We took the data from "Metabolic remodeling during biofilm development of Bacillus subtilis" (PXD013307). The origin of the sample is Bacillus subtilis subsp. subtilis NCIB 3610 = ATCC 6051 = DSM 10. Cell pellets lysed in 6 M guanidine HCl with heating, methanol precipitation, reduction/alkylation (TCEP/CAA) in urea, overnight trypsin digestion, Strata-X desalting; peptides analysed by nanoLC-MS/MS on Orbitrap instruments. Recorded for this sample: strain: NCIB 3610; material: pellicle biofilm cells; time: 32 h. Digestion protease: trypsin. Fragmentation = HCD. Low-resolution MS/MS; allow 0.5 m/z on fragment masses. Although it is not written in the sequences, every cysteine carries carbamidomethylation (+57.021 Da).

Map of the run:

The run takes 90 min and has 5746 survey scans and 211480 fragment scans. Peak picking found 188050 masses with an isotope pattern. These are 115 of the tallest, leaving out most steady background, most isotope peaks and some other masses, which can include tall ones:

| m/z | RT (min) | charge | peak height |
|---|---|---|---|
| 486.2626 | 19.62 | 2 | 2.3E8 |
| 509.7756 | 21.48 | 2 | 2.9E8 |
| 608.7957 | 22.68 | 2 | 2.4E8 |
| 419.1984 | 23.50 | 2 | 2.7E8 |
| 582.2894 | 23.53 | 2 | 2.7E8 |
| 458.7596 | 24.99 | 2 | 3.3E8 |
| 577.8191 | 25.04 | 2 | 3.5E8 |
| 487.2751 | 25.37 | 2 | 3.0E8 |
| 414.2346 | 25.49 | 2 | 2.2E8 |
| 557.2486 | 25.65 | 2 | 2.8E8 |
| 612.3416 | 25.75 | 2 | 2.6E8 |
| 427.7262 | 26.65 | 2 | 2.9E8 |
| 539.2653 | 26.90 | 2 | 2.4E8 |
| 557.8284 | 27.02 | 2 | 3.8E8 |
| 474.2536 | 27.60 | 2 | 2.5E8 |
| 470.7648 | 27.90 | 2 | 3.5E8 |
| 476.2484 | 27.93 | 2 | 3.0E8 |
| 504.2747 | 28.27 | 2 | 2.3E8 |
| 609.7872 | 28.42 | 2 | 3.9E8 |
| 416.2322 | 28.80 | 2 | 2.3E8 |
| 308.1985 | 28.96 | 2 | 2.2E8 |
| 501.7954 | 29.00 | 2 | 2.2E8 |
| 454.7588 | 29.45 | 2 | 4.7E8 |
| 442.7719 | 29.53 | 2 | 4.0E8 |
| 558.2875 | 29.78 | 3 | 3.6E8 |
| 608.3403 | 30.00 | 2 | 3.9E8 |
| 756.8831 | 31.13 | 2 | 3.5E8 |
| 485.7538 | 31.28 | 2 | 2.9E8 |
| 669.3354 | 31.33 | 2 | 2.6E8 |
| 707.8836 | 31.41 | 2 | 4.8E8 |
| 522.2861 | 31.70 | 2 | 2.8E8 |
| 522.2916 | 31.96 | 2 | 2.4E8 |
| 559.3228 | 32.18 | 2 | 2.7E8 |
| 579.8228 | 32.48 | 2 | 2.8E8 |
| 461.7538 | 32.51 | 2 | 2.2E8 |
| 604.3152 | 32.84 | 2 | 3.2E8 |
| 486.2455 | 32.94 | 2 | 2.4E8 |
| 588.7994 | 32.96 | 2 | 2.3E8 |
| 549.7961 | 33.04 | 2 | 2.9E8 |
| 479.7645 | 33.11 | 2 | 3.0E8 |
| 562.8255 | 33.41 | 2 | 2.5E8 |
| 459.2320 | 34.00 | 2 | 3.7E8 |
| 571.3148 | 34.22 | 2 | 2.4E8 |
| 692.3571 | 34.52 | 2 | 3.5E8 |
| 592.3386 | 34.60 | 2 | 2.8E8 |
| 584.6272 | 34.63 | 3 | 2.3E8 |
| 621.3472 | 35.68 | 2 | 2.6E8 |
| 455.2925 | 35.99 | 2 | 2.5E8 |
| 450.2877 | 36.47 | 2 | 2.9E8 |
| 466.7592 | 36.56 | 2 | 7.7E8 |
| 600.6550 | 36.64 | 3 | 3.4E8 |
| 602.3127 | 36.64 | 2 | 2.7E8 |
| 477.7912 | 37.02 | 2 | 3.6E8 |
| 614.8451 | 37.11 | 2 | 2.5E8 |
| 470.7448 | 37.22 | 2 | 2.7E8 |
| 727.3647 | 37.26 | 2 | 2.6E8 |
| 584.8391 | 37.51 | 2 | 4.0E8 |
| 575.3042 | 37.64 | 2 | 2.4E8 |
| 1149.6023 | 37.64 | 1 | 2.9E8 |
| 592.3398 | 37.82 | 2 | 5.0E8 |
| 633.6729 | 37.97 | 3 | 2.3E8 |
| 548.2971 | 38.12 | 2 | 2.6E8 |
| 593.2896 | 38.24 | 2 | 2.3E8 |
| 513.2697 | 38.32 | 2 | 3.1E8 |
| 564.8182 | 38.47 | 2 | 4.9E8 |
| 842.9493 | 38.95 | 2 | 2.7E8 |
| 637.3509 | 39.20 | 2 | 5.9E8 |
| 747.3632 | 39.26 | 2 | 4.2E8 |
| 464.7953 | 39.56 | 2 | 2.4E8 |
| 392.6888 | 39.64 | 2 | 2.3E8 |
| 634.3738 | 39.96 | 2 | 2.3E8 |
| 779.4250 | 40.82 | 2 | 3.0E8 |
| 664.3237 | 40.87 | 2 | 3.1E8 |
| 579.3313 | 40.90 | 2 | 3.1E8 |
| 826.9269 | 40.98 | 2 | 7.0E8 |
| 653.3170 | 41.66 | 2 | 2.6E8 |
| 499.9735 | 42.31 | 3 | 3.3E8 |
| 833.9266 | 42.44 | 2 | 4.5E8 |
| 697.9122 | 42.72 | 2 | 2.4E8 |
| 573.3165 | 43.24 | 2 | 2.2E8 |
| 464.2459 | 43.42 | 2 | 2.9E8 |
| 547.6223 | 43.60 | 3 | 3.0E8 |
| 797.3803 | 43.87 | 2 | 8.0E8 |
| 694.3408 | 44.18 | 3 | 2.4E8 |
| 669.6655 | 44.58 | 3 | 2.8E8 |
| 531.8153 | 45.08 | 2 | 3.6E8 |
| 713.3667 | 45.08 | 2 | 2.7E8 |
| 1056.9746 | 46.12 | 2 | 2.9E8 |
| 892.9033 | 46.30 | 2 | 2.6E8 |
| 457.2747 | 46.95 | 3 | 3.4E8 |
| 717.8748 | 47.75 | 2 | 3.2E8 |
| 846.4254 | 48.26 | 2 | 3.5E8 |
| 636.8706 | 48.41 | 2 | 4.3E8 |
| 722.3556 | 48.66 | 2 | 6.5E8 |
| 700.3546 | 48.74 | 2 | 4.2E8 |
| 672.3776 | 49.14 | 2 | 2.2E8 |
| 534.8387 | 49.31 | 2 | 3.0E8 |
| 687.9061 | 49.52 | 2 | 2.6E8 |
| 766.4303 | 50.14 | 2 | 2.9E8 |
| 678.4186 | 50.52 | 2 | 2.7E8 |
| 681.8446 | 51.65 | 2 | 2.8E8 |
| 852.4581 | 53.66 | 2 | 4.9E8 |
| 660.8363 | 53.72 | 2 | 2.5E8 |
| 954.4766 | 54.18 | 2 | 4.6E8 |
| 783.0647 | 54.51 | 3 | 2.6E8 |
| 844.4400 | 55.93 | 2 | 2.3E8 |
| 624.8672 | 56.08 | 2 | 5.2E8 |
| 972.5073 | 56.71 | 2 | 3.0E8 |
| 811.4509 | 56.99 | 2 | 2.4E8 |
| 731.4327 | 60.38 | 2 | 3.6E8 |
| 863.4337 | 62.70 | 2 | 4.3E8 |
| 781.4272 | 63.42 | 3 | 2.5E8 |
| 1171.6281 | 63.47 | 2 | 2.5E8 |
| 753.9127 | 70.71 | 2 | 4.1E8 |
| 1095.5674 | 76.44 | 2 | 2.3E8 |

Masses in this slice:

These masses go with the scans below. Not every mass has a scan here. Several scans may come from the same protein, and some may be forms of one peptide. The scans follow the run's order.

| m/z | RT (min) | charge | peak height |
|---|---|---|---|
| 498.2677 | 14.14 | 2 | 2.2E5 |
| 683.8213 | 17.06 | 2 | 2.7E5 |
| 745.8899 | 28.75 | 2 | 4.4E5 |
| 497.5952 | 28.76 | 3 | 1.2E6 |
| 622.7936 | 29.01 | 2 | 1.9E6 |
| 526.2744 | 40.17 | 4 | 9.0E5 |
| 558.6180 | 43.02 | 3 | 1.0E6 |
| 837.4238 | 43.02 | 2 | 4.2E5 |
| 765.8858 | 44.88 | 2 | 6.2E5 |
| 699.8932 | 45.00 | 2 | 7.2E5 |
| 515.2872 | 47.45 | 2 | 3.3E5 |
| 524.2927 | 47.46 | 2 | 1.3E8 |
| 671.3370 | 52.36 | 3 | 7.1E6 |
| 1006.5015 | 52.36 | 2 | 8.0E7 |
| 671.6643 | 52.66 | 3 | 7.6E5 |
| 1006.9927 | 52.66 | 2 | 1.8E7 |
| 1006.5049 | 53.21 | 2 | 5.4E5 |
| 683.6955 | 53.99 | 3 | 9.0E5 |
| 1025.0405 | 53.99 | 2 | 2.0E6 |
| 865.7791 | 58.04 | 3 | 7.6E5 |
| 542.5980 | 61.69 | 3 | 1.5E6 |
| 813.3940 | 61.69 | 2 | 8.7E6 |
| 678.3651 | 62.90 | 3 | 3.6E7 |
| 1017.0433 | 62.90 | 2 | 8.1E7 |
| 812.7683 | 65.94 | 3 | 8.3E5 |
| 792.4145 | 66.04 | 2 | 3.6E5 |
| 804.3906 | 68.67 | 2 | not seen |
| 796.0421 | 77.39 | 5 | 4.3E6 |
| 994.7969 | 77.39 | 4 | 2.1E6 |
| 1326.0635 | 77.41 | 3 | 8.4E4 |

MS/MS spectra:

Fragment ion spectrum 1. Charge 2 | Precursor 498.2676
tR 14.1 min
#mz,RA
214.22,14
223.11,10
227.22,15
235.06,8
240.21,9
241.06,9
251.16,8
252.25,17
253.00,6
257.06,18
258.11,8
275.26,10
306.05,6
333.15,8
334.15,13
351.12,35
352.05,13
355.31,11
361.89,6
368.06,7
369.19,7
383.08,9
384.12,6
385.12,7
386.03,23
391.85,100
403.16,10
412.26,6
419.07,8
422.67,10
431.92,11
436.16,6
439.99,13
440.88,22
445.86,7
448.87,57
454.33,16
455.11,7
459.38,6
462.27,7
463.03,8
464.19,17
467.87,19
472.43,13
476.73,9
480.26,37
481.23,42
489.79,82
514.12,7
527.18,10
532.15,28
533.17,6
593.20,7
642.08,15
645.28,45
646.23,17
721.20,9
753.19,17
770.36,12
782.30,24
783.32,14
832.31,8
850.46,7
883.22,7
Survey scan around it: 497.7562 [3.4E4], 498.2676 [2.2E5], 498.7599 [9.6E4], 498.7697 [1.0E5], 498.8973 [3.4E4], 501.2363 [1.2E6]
Fragment ions: 403.16 y3, 532.15 y4, 645.28 y5, 782.30 y6, 391.85 y6 2+, 448.87 y7 2+, 351.12 b3, 464.19 b4, 593.20 b5, 721.20 b6, 257.06 y2-H2O, 385.12 y3-H2O, 514.12 y4-H2O, 333.15 b3-H2O, 334.15 b3-NH3, 832.31 b7-NH3, 436.16 a4, 533.17 y4 iso1, 646.23 y5 iso1, 783.32 y6 iso1
Possible peptides:
  VNHIEQQK, 0.99
Protein: DNA replication and repair protein RecF (recF, P05651)

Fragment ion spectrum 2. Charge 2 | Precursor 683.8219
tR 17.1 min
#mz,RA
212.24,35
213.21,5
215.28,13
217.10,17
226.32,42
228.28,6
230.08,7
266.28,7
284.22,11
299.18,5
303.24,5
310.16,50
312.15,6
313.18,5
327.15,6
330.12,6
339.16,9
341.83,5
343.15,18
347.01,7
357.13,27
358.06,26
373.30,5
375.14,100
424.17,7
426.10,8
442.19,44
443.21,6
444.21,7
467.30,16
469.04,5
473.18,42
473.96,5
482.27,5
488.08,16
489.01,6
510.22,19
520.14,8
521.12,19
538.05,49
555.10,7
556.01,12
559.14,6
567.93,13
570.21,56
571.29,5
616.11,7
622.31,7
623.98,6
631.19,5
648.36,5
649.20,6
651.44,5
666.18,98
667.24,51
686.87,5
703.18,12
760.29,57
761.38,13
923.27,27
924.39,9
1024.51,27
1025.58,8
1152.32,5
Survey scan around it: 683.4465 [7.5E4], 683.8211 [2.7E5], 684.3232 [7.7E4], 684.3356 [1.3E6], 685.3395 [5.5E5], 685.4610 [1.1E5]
Fragment ions: 303.24 y2, 488.08 y4, 616.11 y5, 703.18 y6, 760.29 y7, 923.27 y8, 1024.51 y9, 215.28 b2, 343.15 b3, 444.21 b4, 567.93 y10-H2O 2+, 426.10 b4-H2O, 489.01 y4 iso1, 761.38 y7 iso1, 924.39 y8 iso1, 1025.58 y9 iso1
Possible peptides:
  DVQTYGSQGQQR, 0.90
Protein: DNA replication and repair protein RecF (recF, P05651)

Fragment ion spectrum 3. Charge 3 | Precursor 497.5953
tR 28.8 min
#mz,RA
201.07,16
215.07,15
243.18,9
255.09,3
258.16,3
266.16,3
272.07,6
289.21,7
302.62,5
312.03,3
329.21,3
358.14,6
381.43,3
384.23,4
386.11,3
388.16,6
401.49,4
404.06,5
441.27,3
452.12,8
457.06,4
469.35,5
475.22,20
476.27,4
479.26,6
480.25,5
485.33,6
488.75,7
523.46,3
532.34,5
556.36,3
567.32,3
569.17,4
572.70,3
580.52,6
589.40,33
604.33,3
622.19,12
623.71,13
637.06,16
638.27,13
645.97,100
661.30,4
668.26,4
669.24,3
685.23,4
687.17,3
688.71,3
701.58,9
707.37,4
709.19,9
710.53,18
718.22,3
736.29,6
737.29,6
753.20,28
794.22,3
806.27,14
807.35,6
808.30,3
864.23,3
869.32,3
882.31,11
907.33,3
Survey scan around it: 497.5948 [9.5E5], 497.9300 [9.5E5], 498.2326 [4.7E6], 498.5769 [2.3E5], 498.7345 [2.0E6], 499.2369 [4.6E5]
Fragment ions: 289.21 y2, 388.16 y3, 475.22 y4, 622.19 y5, 709.19 y6, 806.27 y7, 907.33 y8, 532.34 y9 2+, 589.40 y10 2+, 645.97 y11 2+, 710.53 y12 2+, 201.07 b2, 685.23 b6, 869.32 b8, 637.06 y11-H2O 2+, 701.58 y12-H2O 2+, 476.27 y4 iso1, 807.35 y7 iso1
Possible peptides:
  AELNRTPSFSVNR, 0.99
Protein: NADH dehydrogenase (ahpF, P42974)

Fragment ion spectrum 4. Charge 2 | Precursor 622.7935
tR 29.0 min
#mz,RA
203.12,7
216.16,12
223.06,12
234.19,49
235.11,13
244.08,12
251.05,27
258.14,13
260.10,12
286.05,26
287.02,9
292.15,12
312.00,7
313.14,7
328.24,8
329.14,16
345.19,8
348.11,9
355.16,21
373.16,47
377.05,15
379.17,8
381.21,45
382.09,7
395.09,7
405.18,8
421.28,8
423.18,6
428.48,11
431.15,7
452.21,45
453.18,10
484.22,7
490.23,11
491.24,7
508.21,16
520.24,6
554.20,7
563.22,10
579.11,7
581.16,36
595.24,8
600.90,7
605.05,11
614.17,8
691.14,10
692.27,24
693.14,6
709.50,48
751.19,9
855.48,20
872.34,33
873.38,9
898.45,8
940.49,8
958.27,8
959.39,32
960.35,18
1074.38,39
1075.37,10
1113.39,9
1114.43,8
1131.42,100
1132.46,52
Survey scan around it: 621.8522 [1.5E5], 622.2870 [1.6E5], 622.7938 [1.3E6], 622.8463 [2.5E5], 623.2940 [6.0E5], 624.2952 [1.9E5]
Fragment ions: 234.19 y2, 381.21 y3, 452.21 y4, 581.16 y5, 709.50 y6, 872.34 y7, 959.39 y8, 1074.38 y9, 1131.42 y10, 286.05 b3, 373.16 b4, 216.16 y2-H2O, 563.22 y5-H2O, 692.27 y6-NH3, 1113.39 y10-H2O, 355.16 b4-H2O, 258.14 a3, 345.19 a4, 508.21 a5, 382.09 y3 iso1, 453.18 y4 iso1, 693.14 y6-NH3 iso1, 873.38 y7 iso1, 960.35 y8 iso1, 1075.37 y9 iso1, 1132.46 y10 iso1
Possible peptides:
  IGDSYQEAFSK, 0.99
Protein: DNA replication and repair protein RecF (recF, P05651)

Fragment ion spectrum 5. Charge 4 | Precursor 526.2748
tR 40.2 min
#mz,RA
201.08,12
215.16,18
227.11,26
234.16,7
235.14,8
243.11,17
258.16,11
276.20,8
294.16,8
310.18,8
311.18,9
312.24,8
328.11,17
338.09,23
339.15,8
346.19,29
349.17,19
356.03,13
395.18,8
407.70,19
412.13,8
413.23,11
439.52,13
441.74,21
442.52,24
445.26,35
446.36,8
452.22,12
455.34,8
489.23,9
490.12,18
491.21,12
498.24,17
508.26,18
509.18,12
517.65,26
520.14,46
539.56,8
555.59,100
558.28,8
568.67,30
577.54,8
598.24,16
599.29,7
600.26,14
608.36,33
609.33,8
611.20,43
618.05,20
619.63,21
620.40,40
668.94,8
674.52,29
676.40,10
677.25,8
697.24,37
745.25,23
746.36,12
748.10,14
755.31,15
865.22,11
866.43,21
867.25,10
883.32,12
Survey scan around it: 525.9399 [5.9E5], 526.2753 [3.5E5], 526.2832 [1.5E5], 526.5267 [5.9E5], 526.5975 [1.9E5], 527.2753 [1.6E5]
Fragment ions: 346.19 y3, 445.26 y4, 608.36 y5, 755.31 y6, 866.43 y15 2+, 258.16 b3, 568.67 b11 2+, 618.05 b12 2+, 674.52 b13 2+, 748.10 b14 2+, 215.16 y2-NH3, 446.36 y4 iso1, 609.33 y5 iso1
Possible peptides:
  GVTLSGPHRDDVLFYVNGR, 0.99
Protein: DNA replication and repair protein RecF (recF, P05651)

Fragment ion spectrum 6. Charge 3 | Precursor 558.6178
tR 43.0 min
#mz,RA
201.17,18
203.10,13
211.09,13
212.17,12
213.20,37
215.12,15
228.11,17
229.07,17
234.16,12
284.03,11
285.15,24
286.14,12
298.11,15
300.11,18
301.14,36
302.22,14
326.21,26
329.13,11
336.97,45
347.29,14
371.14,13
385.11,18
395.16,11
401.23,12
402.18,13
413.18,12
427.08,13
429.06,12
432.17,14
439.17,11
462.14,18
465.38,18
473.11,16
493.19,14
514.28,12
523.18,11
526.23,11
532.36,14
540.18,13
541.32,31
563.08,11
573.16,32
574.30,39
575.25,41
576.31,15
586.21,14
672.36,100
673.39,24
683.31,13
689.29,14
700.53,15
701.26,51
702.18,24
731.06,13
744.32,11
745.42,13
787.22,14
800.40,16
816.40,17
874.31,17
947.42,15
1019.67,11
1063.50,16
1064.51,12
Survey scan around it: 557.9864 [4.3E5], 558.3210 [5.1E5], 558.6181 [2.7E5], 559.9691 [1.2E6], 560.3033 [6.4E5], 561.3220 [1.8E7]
Fragment ions: 234.16 y2, 347.29 y3, 462.14 y4, 575.25 y5, 672.36 y6, 336.97 y6 2+, 874.31 y8, 301.14 b2, 402.18 b3, 473.11 b4, 586.21 b5, 701.26 b6, 800.40 b7, 329.13 y3-H2O, 541.32 b10-H2O 2+, 576.31 y5 iso1, 673.39 y6 iso1, 702.18 b6 iso1
Possible peptides:
  YHTALDVSDPLDLSK, 0.99
Protein: DNA replication and repair protein RecF (recF, P05651)

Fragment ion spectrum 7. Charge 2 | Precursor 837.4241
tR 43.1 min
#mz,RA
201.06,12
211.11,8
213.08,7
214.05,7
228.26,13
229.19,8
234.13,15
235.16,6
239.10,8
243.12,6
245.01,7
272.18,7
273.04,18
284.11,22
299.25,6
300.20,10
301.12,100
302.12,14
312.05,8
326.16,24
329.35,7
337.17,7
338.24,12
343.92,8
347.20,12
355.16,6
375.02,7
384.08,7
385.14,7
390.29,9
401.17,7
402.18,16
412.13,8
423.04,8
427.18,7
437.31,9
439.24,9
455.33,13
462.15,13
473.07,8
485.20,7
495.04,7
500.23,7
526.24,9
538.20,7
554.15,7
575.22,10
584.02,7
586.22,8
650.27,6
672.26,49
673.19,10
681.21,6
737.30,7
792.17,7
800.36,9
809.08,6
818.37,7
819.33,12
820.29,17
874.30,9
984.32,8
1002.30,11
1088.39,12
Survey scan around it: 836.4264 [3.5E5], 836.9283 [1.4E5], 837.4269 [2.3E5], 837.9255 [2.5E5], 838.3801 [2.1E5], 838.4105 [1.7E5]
Same neutral mass as scan 6, in a different charge state and at about the same time. Recurring here: scan 6's b5, b7, y2, y3, y4, y5, y6 and y8.
Fragment ions: 234.13 y2, 347.20 y3, 462.15 y4, 575.22 y5, 672.26 y6, 874.30 y8, 1088.39 y10, 301.12 b2, 402.18 b3, 473.07 b4, 586.22 b5, 800.36 b7, 1002.30 b9, 384.08 b3-H2O, 984.32 b9-H2O, 273.04 a2
Possible peptides:
  YHTALDVSDPLDLSK, 0.99
Protein: DNA replication and repair protein RecF (recF, P05651)

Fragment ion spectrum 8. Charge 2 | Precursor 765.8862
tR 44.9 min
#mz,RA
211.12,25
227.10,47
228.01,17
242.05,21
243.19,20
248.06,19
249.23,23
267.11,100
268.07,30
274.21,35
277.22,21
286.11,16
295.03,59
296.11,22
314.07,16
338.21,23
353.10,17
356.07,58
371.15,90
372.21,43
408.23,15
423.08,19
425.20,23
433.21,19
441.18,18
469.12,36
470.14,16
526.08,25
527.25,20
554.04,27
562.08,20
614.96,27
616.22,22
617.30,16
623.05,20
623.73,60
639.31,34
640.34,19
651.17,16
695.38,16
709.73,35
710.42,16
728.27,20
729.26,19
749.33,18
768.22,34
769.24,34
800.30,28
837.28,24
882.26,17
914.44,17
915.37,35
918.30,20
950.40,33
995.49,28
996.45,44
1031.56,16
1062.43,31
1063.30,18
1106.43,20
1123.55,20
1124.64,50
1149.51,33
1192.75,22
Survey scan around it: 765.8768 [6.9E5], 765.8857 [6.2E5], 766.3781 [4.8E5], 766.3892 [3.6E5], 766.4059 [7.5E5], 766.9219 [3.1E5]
Fragment ions: 338.21 y2, 425.20 y3, 526.08 y4, 639.31 y5, 768.22 y6, 441.18 y7 2+, 995.49 y8, 1123.55 y9, 295.03 b2, 408.23 b3, 1106.43 b9, 267.11 a2, 640.34 y5 iso1
Possible peptides:
  MYIQNLELTSYR, 0.99
Protein: DNA replication and repair protein RecF (recF, P05651)

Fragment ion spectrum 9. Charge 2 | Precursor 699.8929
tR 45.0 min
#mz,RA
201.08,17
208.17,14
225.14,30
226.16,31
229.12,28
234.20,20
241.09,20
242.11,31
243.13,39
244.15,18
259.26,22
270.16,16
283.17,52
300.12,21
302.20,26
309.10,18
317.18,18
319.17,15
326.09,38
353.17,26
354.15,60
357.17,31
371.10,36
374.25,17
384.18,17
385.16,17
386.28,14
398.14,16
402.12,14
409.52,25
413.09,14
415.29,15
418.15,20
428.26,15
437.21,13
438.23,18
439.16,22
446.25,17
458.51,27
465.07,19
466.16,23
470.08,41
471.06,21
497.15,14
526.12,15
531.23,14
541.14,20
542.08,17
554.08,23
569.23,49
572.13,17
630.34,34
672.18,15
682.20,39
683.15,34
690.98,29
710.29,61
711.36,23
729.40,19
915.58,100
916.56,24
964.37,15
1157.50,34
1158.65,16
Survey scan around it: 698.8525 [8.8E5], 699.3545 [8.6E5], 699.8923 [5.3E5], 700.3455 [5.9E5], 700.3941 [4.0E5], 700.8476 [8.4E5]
Fragment ions: 234.20 y2, 446.25 y4, 915.58 y8, 458.51 y8 2+, 243.13 b2, 300.12 b3, 371.10 b4, 428.26 y4-H2O, 225.14 b2-H2O, 226.16 b2-NH3, 283.17 b3-NH3, 353.17 b4-H2O, 354.15 b4-NH3, 466.16 b5-H2O, 690.98 p-H2O 2+, 916.56 y8 iso1
Possible peptides:
  QNGAIPMQLVISK, 0.99
Protein: DNA replication and repair protein RecF (recF, P05651)

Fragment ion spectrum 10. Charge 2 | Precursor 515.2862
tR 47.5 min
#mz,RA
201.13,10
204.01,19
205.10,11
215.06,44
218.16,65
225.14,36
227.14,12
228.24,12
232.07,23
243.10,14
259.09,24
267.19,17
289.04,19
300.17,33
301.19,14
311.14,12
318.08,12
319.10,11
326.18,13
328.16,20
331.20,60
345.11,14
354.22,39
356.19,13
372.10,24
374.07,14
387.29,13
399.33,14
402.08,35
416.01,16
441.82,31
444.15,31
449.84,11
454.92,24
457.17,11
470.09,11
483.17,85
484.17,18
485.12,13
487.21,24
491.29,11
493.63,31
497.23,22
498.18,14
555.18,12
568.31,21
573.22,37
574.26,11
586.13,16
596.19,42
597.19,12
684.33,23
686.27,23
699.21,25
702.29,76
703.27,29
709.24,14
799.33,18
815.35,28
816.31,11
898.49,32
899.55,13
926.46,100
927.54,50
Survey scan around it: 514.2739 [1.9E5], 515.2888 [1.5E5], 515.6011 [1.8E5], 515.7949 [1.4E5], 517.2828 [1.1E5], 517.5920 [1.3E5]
Fragment ions: 218.16 y2, 331.20 y3, 444.15 y4, 573.22 y5, 702.29 y6, 815.35 y7, 898.49 y8, 449.84 y8 2+, 215.06 b2, 328.16 b3, 457.17 b4, 586.13 b5, 699.21 b6, 684.33 y6-H2O, 300.17 a3, 574.26 y5 iso1, 703.27 y6 iso1, 816.31 y7 iso1, 899.55 y8 iso1
Possible peptides:
  MT[-18.0106]LEEILAK, 0.90
Protein: NADH dehydrogenase (ahpF, P42974)

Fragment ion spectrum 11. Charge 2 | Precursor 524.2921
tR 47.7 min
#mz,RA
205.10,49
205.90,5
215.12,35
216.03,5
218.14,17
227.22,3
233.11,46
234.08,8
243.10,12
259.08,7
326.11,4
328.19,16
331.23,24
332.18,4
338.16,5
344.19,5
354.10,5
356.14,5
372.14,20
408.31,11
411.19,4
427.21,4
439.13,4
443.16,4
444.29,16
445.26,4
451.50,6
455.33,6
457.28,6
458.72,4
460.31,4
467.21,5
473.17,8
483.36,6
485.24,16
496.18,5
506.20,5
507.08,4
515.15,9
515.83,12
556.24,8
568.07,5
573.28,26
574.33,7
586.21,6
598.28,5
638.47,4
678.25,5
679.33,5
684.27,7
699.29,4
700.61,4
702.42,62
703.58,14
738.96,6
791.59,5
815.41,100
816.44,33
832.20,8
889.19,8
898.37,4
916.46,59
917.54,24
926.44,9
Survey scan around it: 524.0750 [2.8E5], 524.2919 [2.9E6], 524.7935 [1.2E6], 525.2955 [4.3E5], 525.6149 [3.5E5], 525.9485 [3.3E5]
Compared with scan 10, the neutral mass is about 18.01 Da heavier. Recurring here: scan 10's y2, y3, y4, y5, y6 and y7. Shifted by that mass, divided by the ion's charge: scan 10's b2 to 233.11, y8 to 916.46, y8 2+ to 458.72.
Fragment ions: 218.14 y2, 331.23 y3, 444.29 y4, 573.28 y5, 702.42 y6, 815.41 y7, 408.31 y7 2+, 916.46 y8, 458.72 y8 2+, 233.11 b2, 215.12 b2-H2O, 328.19 b3-H2O, 457.28 b4-H2O, 586.21 b5-H2O, 699.29 b6-H2O, 205.10 a2, 515.15 p-H2O 2+, 445.26 y4 iso1, 574.33 y5 iso1, 703.58 y6 iso1, 816.44 y7 iso1, 917.54 y8 iso1
Possible peptides:
  MTLEEILAK, 0.99
Protein: NADH dehydrogenase (ahpF, P42974)

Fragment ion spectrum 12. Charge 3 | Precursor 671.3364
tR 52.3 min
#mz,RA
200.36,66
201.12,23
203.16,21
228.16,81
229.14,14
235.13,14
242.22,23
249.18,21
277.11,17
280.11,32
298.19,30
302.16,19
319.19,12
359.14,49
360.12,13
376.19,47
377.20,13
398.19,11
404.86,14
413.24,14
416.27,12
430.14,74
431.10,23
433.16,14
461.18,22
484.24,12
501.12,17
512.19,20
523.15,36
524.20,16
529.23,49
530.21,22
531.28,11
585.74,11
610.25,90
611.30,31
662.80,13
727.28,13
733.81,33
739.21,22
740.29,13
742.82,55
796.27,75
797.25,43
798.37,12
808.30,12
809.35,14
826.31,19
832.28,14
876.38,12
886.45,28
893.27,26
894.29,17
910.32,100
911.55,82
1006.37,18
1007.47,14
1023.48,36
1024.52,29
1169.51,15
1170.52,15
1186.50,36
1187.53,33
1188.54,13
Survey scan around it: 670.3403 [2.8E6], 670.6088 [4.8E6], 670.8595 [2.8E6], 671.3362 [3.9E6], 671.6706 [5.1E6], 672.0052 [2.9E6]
Fragment ions: 319.19 y3, 376.19 y4, 523.15 y5, 610.25 y6, 739.21 y7, 796.27 y8, 910.32 y9, 1023.48 y10, 1186.50 y11, 742.82 y14 2+, 228.16 b2, 359.14 b3, 430.14 b4, 529.23 b5, 727.28 b7, 826.31 b8, 1006.37 y10-NH3, 1169.51 y11-NH3, 808.30 b8-H2O, 809.35 b8-NH3, 512.19 y10 2+ or b5-NH3, 360.12 b3 iso1, 377.20 y4 iso1, 431.10 b4 iso1, 524.20 y5 iso1, 530.21 b5 iso1, 611.30 y6 iso1, 740.29 y7 iso1, 797.25 y8 iso1, 1007.47 y10-NH3 iso1, 1024.52 y10 iso1, 1187.53 y11 iso1
Possible peptides:
  NIMAVPTVYLNGESFGSGR, 0.99
Protein: NADH dehydrogenase (ahpF, P42974)

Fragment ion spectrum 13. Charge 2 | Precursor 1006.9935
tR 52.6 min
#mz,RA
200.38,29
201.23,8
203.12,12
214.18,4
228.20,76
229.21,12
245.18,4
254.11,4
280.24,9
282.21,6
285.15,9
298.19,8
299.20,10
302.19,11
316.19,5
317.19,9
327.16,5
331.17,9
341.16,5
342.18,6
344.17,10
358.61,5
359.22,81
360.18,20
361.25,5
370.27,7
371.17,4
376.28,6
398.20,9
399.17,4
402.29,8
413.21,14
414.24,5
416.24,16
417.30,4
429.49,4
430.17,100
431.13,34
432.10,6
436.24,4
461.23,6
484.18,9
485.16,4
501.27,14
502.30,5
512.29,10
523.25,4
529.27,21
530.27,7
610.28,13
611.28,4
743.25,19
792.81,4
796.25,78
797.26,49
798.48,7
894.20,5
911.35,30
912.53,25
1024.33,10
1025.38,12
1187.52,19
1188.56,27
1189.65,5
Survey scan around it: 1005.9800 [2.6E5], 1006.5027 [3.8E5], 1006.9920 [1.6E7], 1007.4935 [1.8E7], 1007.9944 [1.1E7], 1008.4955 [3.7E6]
Against scan 12, this peptide measures about 0.99 Da heavier. Shared peaks include scan 12's b2, b3, b4, b5, y4, y5, y6 and y8.
Fragment ions: 376.28 y4, 523.25 y5, 610.28 y6, 796.25 y8, 911.35 y9, 1024.33 y10, 1187.52 y11, 228.20 b2, 359.22 b3, 430.17 b4, 529.27 b5, 214.18 y2-H2O, 302.19 y3-NH3, 341.16 b3-H2O, 342.18 b3-NH3, 413.21 b4-NH3, 512.29 b5-NH3, 331.17 a3, 402.29 a4, 501.27 a5, 360.18 b3 iso1, 414.24 b4-NH3 iso1, 431.13 b4 iso1, 530.27 b5 iso1, 611.28 y6 iso1, 797.26 y8 iso1
Possible peptides:
  NIMAVPTVYLN[+0.9840]GESFGSGR, 0.98
Protein: NADH dehydrogenase (ahpF, P42974)

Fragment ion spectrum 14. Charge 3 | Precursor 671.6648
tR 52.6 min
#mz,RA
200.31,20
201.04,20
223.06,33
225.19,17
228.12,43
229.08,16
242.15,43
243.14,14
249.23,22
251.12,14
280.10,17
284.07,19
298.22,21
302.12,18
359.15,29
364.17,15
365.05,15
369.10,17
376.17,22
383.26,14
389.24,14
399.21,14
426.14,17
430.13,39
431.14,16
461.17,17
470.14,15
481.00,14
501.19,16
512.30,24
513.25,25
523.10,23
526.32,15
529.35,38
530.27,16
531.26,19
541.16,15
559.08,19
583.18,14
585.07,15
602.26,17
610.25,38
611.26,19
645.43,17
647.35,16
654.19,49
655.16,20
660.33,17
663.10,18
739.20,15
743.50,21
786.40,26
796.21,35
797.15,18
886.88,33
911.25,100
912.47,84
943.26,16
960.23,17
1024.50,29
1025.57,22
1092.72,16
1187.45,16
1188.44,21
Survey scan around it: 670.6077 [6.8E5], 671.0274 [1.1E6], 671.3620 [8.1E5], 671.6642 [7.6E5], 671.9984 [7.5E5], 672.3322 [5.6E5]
Same neutral mass as scan 13, in a different charge state and at about the same time. The peaks in common include that scan's b5, y4, y5, y6, y8, y9, y10 and y11.
Fragment ions: 376.17 y4, 523.10 y5, 610.25 y6, 739.20 y7, 796.21 y8, 911.25 y9, 1024.50 y10, 1187.45 y11, 228.12 b2, 359.15 b3, 430.13 b4, 529.35 b5, 302.12 y3-NH3, 431.14 b4 iso1, 530.27 b5 iso1, 611.26 y6 iso1, 797.15 y8 iso1, 1025.57 y10 iso1
Possible peptides:
  NIMAVPTVYLN[+0.9840]GESFGSGR, 0.95
Protein: NADH dehydrogenase (ahpF, P42974)

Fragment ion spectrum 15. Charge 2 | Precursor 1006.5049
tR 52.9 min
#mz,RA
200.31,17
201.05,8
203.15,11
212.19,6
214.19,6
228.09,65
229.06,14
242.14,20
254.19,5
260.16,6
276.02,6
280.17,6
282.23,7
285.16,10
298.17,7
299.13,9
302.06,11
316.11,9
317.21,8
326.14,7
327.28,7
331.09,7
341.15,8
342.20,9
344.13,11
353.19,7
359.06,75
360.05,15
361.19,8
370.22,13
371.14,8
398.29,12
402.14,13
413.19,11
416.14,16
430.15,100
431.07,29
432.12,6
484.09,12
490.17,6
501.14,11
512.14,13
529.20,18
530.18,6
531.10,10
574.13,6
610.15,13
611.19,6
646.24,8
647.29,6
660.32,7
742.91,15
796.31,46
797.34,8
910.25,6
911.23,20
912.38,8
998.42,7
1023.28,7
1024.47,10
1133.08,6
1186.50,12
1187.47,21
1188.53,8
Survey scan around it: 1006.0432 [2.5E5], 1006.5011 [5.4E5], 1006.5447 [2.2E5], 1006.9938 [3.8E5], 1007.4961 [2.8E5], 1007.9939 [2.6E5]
The same neutral mass as scan 12, at another charge. Recurring here: scan 12's b2, b3, b4, b5, y6, y8, y9 and y11.
Fragment ions: 610.15 y6, 796.31 y8, 910.25 y9, 1186.50 y11, 228.09 b2, 359.06 b3, 430.15 b4, 529.20 b5, 214.19 y2-H2O, 302.06 y3-NH3, 341.15 b3-H2O, 342.20 b3-NH3, 413.19 b4-NH3, 331.09 a3, 402.14 a4, 501.14 a5, 512.14 b5-NH3 or y10 2+, 360.05 b3 iso1, 431.07 b4 iso1, 530.18 b5 iso1, 611.19 y6 iso1, 797.34 y8 iso1
Possible peptides:
  NIMAVPTVYLNGESFGSGR, 0.99
Protein: NADH dehydrogenase (ahpF, P42974)

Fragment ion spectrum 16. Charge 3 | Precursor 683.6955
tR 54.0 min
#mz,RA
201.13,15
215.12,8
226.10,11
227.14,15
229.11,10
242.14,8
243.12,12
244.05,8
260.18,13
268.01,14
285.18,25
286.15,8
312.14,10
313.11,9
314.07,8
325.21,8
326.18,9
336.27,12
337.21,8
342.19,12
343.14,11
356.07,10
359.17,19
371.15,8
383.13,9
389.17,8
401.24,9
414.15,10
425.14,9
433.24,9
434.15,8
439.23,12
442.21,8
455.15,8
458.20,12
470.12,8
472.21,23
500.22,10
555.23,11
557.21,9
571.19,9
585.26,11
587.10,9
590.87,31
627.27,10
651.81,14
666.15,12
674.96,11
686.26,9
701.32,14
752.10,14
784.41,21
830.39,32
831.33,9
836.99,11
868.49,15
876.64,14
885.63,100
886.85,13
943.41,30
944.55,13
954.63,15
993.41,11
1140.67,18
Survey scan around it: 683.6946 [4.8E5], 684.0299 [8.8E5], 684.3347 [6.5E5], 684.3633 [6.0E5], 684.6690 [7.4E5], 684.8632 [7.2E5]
Fragment ions: 260.18 y2, 359.17 y3, 701.32 y6, 830.39 y7, 555.23 b5, 993.41 b8, 674.96 b11 2+, 242.14 y2-H2O, 243.12 y2-NH3, 342.19 y3-NH3, 836.99 b14-H2O 2+, 472.21 y4 or y8 2+, 831.33 y7 iso1
Possible peptides:
  AQLNQYM[+15.9949]QLIENDIVLK, 0.99
Protein: NADH dehydrogenase (ahpF, P42974)

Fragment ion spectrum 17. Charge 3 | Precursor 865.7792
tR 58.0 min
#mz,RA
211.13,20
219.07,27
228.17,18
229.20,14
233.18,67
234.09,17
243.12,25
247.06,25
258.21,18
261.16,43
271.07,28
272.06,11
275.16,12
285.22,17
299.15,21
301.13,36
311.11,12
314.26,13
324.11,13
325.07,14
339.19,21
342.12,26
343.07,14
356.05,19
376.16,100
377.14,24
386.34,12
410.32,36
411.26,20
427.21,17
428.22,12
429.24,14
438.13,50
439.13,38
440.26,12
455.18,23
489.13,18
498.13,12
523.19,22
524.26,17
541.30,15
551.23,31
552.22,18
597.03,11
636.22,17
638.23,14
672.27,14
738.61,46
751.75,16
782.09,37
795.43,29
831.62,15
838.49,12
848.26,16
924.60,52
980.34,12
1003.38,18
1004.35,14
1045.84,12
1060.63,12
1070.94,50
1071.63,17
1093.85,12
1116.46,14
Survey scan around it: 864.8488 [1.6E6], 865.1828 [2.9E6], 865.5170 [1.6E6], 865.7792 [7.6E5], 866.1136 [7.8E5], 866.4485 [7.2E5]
Fragment ions: 275.16 y2, 438.13 y3, 551.23 y4, 638.23 y5, 1003.38 y8, 1116.46 y9, 738.61 y12 2+, 782.09 y13 2+, 831.62 y14 2+, 980.34 y17 2+, 261.16 b2, 376.16 b3, 636.22 b5, 243.12 b2-H2O, 489.13 b4-H2O, 233.18 a2, 377.14 b3 iso1, 1004.35 y8 iso1
Possible peptides:
  FLDMEIGQVSPVYLHDLSLYQK, 0.99
Protein: DNA replication and repair protein RecF (recF, P05651)

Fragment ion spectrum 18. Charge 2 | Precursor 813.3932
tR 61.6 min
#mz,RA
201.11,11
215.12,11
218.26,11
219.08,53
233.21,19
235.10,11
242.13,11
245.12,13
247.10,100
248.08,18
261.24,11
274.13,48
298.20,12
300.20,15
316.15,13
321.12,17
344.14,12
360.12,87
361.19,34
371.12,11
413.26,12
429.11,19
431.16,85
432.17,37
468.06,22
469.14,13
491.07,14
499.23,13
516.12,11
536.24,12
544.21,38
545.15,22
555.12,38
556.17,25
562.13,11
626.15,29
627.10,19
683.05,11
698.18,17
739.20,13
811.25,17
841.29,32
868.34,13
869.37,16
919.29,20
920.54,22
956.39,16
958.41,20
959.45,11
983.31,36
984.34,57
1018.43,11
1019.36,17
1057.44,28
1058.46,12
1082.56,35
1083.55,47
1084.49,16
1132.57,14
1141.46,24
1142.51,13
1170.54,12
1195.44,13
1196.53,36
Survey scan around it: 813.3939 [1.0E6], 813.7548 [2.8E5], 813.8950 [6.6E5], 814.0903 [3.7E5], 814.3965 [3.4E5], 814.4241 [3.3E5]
Fragment ions: 321.12 y3, 468.06 y4, 555.12 y5, 626.15 y6, 739.20 y7, 868.34 y8, 983.31 y9, 1082.56 y10, 1195.44 y11, 247.10 b2, 360.12 b3, 431.16 b4, 544.21 b5, 413.26 b4-H2O, 869.37 b8-H2O, 219.08 a2, 516.12 a5
Possible peptides:
  DMLALVDELASM[+15.9949]SSK, 0.99
Protein: NADH dehydrogenase (ahpF, P42974)

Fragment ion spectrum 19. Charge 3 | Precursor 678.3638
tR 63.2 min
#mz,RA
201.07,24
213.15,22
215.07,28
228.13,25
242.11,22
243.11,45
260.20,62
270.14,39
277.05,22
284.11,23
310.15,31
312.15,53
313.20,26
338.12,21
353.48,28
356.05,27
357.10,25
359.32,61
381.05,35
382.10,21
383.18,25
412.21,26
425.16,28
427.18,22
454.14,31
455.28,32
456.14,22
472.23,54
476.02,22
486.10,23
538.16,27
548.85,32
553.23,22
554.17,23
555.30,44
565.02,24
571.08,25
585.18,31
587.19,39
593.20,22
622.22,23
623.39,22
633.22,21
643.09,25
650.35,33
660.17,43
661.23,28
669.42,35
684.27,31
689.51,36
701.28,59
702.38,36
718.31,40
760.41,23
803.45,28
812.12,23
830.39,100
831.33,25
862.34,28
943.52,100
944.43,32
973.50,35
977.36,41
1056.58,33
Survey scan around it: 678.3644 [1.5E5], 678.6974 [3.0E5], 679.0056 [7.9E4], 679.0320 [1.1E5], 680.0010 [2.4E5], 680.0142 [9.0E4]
Relative to scan 16, the neutral mass is about 16.00 Da lighter. The peaks in common include that scan's b5, y2, y3, y6 and y7. Shifted by that mass: that scan's b8 to 977.36.
Fragment ions: 260.20 y2, 359.32 y3, 587.19 y5, 701.28 y6, 830.39 y7, 943.52 y8, 1056.58 y9, 427.18 b4, 555.30 b5, 718.31 b6, 977.36 b8, 242.11 y2-H2O, 472.23 y4 or y8 2+, 593.20 y10 2+ or b10-H2O 2+, 944.43 y8 iso1
Possible peptides:
  AQLNQYMQLIENDIVLK, 0.99
Protein: NADH dehydrogenase (ahpF, P42974)

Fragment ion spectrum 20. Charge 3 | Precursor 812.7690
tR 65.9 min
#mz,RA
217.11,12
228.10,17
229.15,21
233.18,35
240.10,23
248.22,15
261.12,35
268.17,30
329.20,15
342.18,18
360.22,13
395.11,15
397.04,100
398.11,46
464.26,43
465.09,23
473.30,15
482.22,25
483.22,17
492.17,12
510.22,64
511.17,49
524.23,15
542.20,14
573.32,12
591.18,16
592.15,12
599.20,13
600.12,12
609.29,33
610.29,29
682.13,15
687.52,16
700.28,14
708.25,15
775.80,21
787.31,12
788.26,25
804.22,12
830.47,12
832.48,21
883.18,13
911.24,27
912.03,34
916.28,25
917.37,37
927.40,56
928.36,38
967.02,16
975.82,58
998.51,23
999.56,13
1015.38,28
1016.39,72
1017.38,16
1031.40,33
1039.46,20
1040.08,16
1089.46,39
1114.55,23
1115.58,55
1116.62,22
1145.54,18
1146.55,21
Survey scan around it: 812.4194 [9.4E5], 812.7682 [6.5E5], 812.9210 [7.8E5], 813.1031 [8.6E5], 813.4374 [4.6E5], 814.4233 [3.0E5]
Fragment ions: 473.30 y4, 830.47 y7, 927.40 y8, 998.51 y9, 1145.54 y10, 329.20 b3, 492.17 b4, 591.18 b5, 832.48 b8, 804.22 b15 2+, 1039.46 b19 2+, 229.15 y2-NH3, 464.26 y8 2+ or a4, 573.32 b5-H2O or y10 2+, 928.36 y8 iso1, 999.56 y9 iso1
Possible peptides:
  LSQYVGALNTIMFAPEDLNLVK, 0.90
Protein: DNA replication and repair protein RecF (recF, P05651)

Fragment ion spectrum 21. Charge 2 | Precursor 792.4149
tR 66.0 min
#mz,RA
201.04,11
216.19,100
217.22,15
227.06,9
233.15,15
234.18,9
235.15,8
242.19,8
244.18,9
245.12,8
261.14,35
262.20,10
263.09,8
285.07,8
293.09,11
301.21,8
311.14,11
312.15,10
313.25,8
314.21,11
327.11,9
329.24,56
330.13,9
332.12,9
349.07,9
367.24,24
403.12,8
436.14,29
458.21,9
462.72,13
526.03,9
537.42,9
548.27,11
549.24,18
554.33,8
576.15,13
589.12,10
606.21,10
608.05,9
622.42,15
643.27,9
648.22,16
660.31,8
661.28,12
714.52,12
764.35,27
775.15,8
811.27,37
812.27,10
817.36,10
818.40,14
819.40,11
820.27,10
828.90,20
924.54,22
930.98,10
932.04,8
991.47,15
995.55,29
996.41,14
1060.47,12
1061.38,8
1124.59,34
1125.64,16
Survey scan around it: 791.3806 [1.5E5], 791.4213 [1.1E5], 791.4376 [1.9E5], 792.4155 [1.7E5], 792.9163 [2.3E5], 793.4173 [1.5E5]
Fragment ions: 349.07 y3, 436.14 y4, 549.24 y5, 648.22 y6, 811.27 y7, 924.54 y8, 462.72 y8 2+, 995.55 y9, 1124.59 y10, 216.19 b2, 329.24 b3, 589.12 b5, 660.31 b6, 332.12 y3-NH3, 311.14 b3-H2O, 643.27 b6-NH3, 301.21 a3, 812.27 y7 iso1, 996.41 y9 iso1, 1125.64 y10 iso1
Possible peptides:
  TNLMEAIYVLSMAK, 0.99
Protein: DNA replication and repair protein RecF (recF, P05651)

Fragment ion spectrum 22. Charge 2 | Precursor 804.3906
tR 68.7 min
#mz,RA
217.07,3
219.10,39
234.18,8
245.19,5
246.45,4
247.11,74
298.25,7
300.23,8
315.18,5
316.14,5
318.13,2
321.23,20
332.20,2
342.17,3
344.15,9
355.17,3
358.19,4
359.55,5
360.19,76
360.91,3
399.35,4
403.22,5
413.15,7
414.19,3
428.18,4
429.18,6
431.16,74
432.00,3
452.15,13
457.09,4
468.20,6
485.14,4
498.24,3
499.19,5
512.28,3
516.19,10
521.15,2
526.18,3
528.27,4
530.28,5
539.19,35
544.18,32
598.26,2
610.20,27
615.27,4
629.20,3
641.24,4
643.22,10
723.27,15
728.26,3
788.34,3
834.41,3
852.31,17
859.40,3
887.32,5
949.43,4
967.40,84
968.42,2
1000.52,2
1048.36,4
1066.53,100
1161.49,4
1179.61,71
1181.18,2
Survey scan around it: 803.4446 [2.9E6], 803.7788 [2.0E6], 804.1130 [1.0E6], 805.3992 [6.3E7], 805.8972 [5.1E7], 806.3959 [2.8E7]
Fragment ions: 234.18 y2, 321.23 y3, 452.15 y4, 539.19 y5, 610.20 y6, 723.27 y7, 852.31 y8, 967.40 y9, 1066.53 y10, 1179.61 y11, 245.19 b2, 358.19 b3, 429.18 b4, 641.24 b6, 521.15 y5-H2O, 834.41 y8-H2O, 949.43 y9-H2O, 1161.49 y11-H2O, 968.42 y9 iso1
Possible peptides:
  D[-18.0106]M[+15.9949]LALVDELASMSSK, 0.85
  something else, 0.15
Protein: NADH dehydrogenase (ahpF, P42974)

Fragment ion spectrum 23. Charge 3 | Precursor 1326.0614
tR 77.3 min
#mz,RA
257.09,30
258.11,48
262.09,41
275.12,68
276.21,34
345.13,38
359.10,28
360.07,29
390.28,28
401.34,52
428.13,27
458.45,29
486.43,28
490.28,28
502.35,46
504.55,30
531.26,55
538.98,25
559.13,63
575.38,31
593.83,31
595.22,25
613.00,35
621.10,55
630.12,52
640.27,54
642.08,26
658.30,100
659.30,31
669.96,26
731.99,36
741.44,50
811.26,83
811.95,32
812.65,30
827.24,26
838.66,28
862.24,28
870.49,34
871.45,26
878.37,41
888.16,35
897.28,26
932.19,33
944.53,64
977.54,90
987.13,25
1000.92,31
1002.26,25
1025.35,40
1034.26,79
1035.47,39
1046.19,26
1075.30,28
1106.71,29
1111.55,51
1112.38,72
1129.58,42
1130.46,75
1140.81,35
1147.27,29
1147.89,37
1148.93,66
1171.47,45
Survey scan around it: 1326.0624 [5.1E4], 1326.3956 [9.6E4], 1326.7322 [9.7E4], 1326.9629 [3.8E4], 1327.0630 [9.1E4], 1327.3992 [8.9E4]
Fragment ions: 275.12 y2, 390.28 y3, 811.26 y7, 1111.55 y10, 669.96 y12 2+, 1075.30 y20 2+, 1148.93 y21 2+, 502.35 b5, 559.13 b6, 658.30 b7, 977.54 b10, 1034.26 b11, 1147.27 b12, 1171.47 b23 2+, 257.09 y2-H2O, 258.11 a3, 659.30 b7 iso1
Possible peptides:
  VGEDTGVTFAGIPLGHEFTSLVLALLQVSGRPPKVDQK, 0.90
Protein: NADH dehydrogenase (ahpF, P42974)

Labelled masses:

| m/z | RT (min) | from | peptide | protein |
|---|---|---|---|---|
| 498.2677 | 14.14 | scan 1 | VNHIEQQK | recF |
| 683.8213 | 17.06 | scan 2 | DVQTYGSQGQQR | recF |
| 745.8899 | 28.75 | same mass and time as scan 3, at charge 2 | AELNRTPSFSVNR | ahpF |
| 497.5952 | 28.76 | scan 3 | AELNRTPSFSVNR | ahpF |
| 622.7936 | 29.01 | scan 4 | IGDSYQEAFSK | recF |
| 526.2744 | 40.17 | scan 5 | GVTLSGPHRDDVLFYVNGR | recF |
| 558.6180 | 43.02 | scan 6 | YHTALDVSDPLDLSK | recF |
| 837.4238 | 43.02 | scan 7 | YHTALDVSDPLDLSK | recF |
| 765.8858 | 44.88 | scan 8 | MYIQNLELTSYR | recF |
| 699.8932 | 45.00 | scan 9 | QNGAIPMQLVISK | recF |
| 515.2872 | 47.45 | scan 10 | MT[-18.0106]LEEILAK | ahpF |
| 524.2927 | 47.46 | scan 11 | MTLEEILAK | ahpF |
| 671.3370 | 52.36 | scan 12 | NIMAVPTVYLNGESFGSGR | ahpF |
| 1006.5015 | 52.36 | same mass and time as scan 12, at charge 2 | NIMAVPTVYLNGESFGSGR | ahpF |
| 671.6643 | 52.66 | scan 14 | NIMAVPTVYLN[+0.9840]GESFGSGR | ahpF |
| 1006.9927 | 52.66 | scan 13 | NIMAVPTVYLN[+0.9840]GESFGSGR | ahpF |
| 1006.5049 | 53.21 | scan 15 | NIMAVPTVYLNGESFGSGR | ahpF |
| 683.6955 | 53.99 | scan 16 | AQLNQYM[+15.9949]QLIENDIVLK | ahpF |
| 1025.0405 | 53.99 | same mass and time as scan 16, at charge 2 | AQLNQYM[+15.9949]QLIENDIVLK | ahpF |
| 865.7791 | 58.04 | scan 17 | FLDMEIGQVSPVYLHDLSLYQK | recF |
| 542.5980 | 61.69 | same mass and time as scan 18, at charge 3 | DMLALVDELASM[+15.9949]SSK | ahpF |
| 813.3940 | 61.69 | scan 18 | DMLALVDELASM[+15.9949]SSK | ahpF |
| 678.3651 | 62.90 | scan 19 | AQLNQYMQLIENDIVLK | ahpF |
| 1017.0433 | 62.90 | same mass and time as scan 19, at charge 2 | AQLNQYMQLIENDIVLK | ahpF |
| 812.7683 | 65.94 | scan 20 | LSQYVGALNTIMFAPEDLNLVK | recF |
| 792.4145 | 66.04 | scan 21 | TNLMEAIYVLSMAK | recF |
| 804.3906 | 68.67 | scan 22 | D[-18.0106]M[+15.9949]LALVDELASMSSK | ahpF |
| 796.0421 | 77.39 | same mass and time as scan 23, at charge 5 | VGEDTGVTFAGIPLGHEFTSLVLALLQVSGRPPKVDQK | ahpF |
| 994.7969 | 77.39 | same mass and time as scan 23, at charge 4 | VGEDTGVTFAGIPLGHEFTSLVLALLQVSGRPPKVDQK | ahpF |
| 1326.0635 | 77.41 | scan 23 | VGEDTGVTFAGIPLGHEFTSLVLALLQVSGRPPKVDQK | ahpF |

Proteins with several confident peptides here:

- Scans 1, 2, 4, 5, 6, 7, 8, 9, 17, 20 and 21: 10 peptides of DNA replication and repair protein RecF (recF, P05651). These scans cover residues 1-12, 37-50, 77-89, 96-125, 134-155, 225-250 and 259-289 of its 370 residues.
- Scans 3, 10, 11, 12, 13, 14, 15, 16, 18, 19, 22 and 23: 6 peptides of NADH dehydrogenase (ahpF, P42974). These scans cover residues 9-25, 36-50, 56-106 and 166-193 of its 509 residues.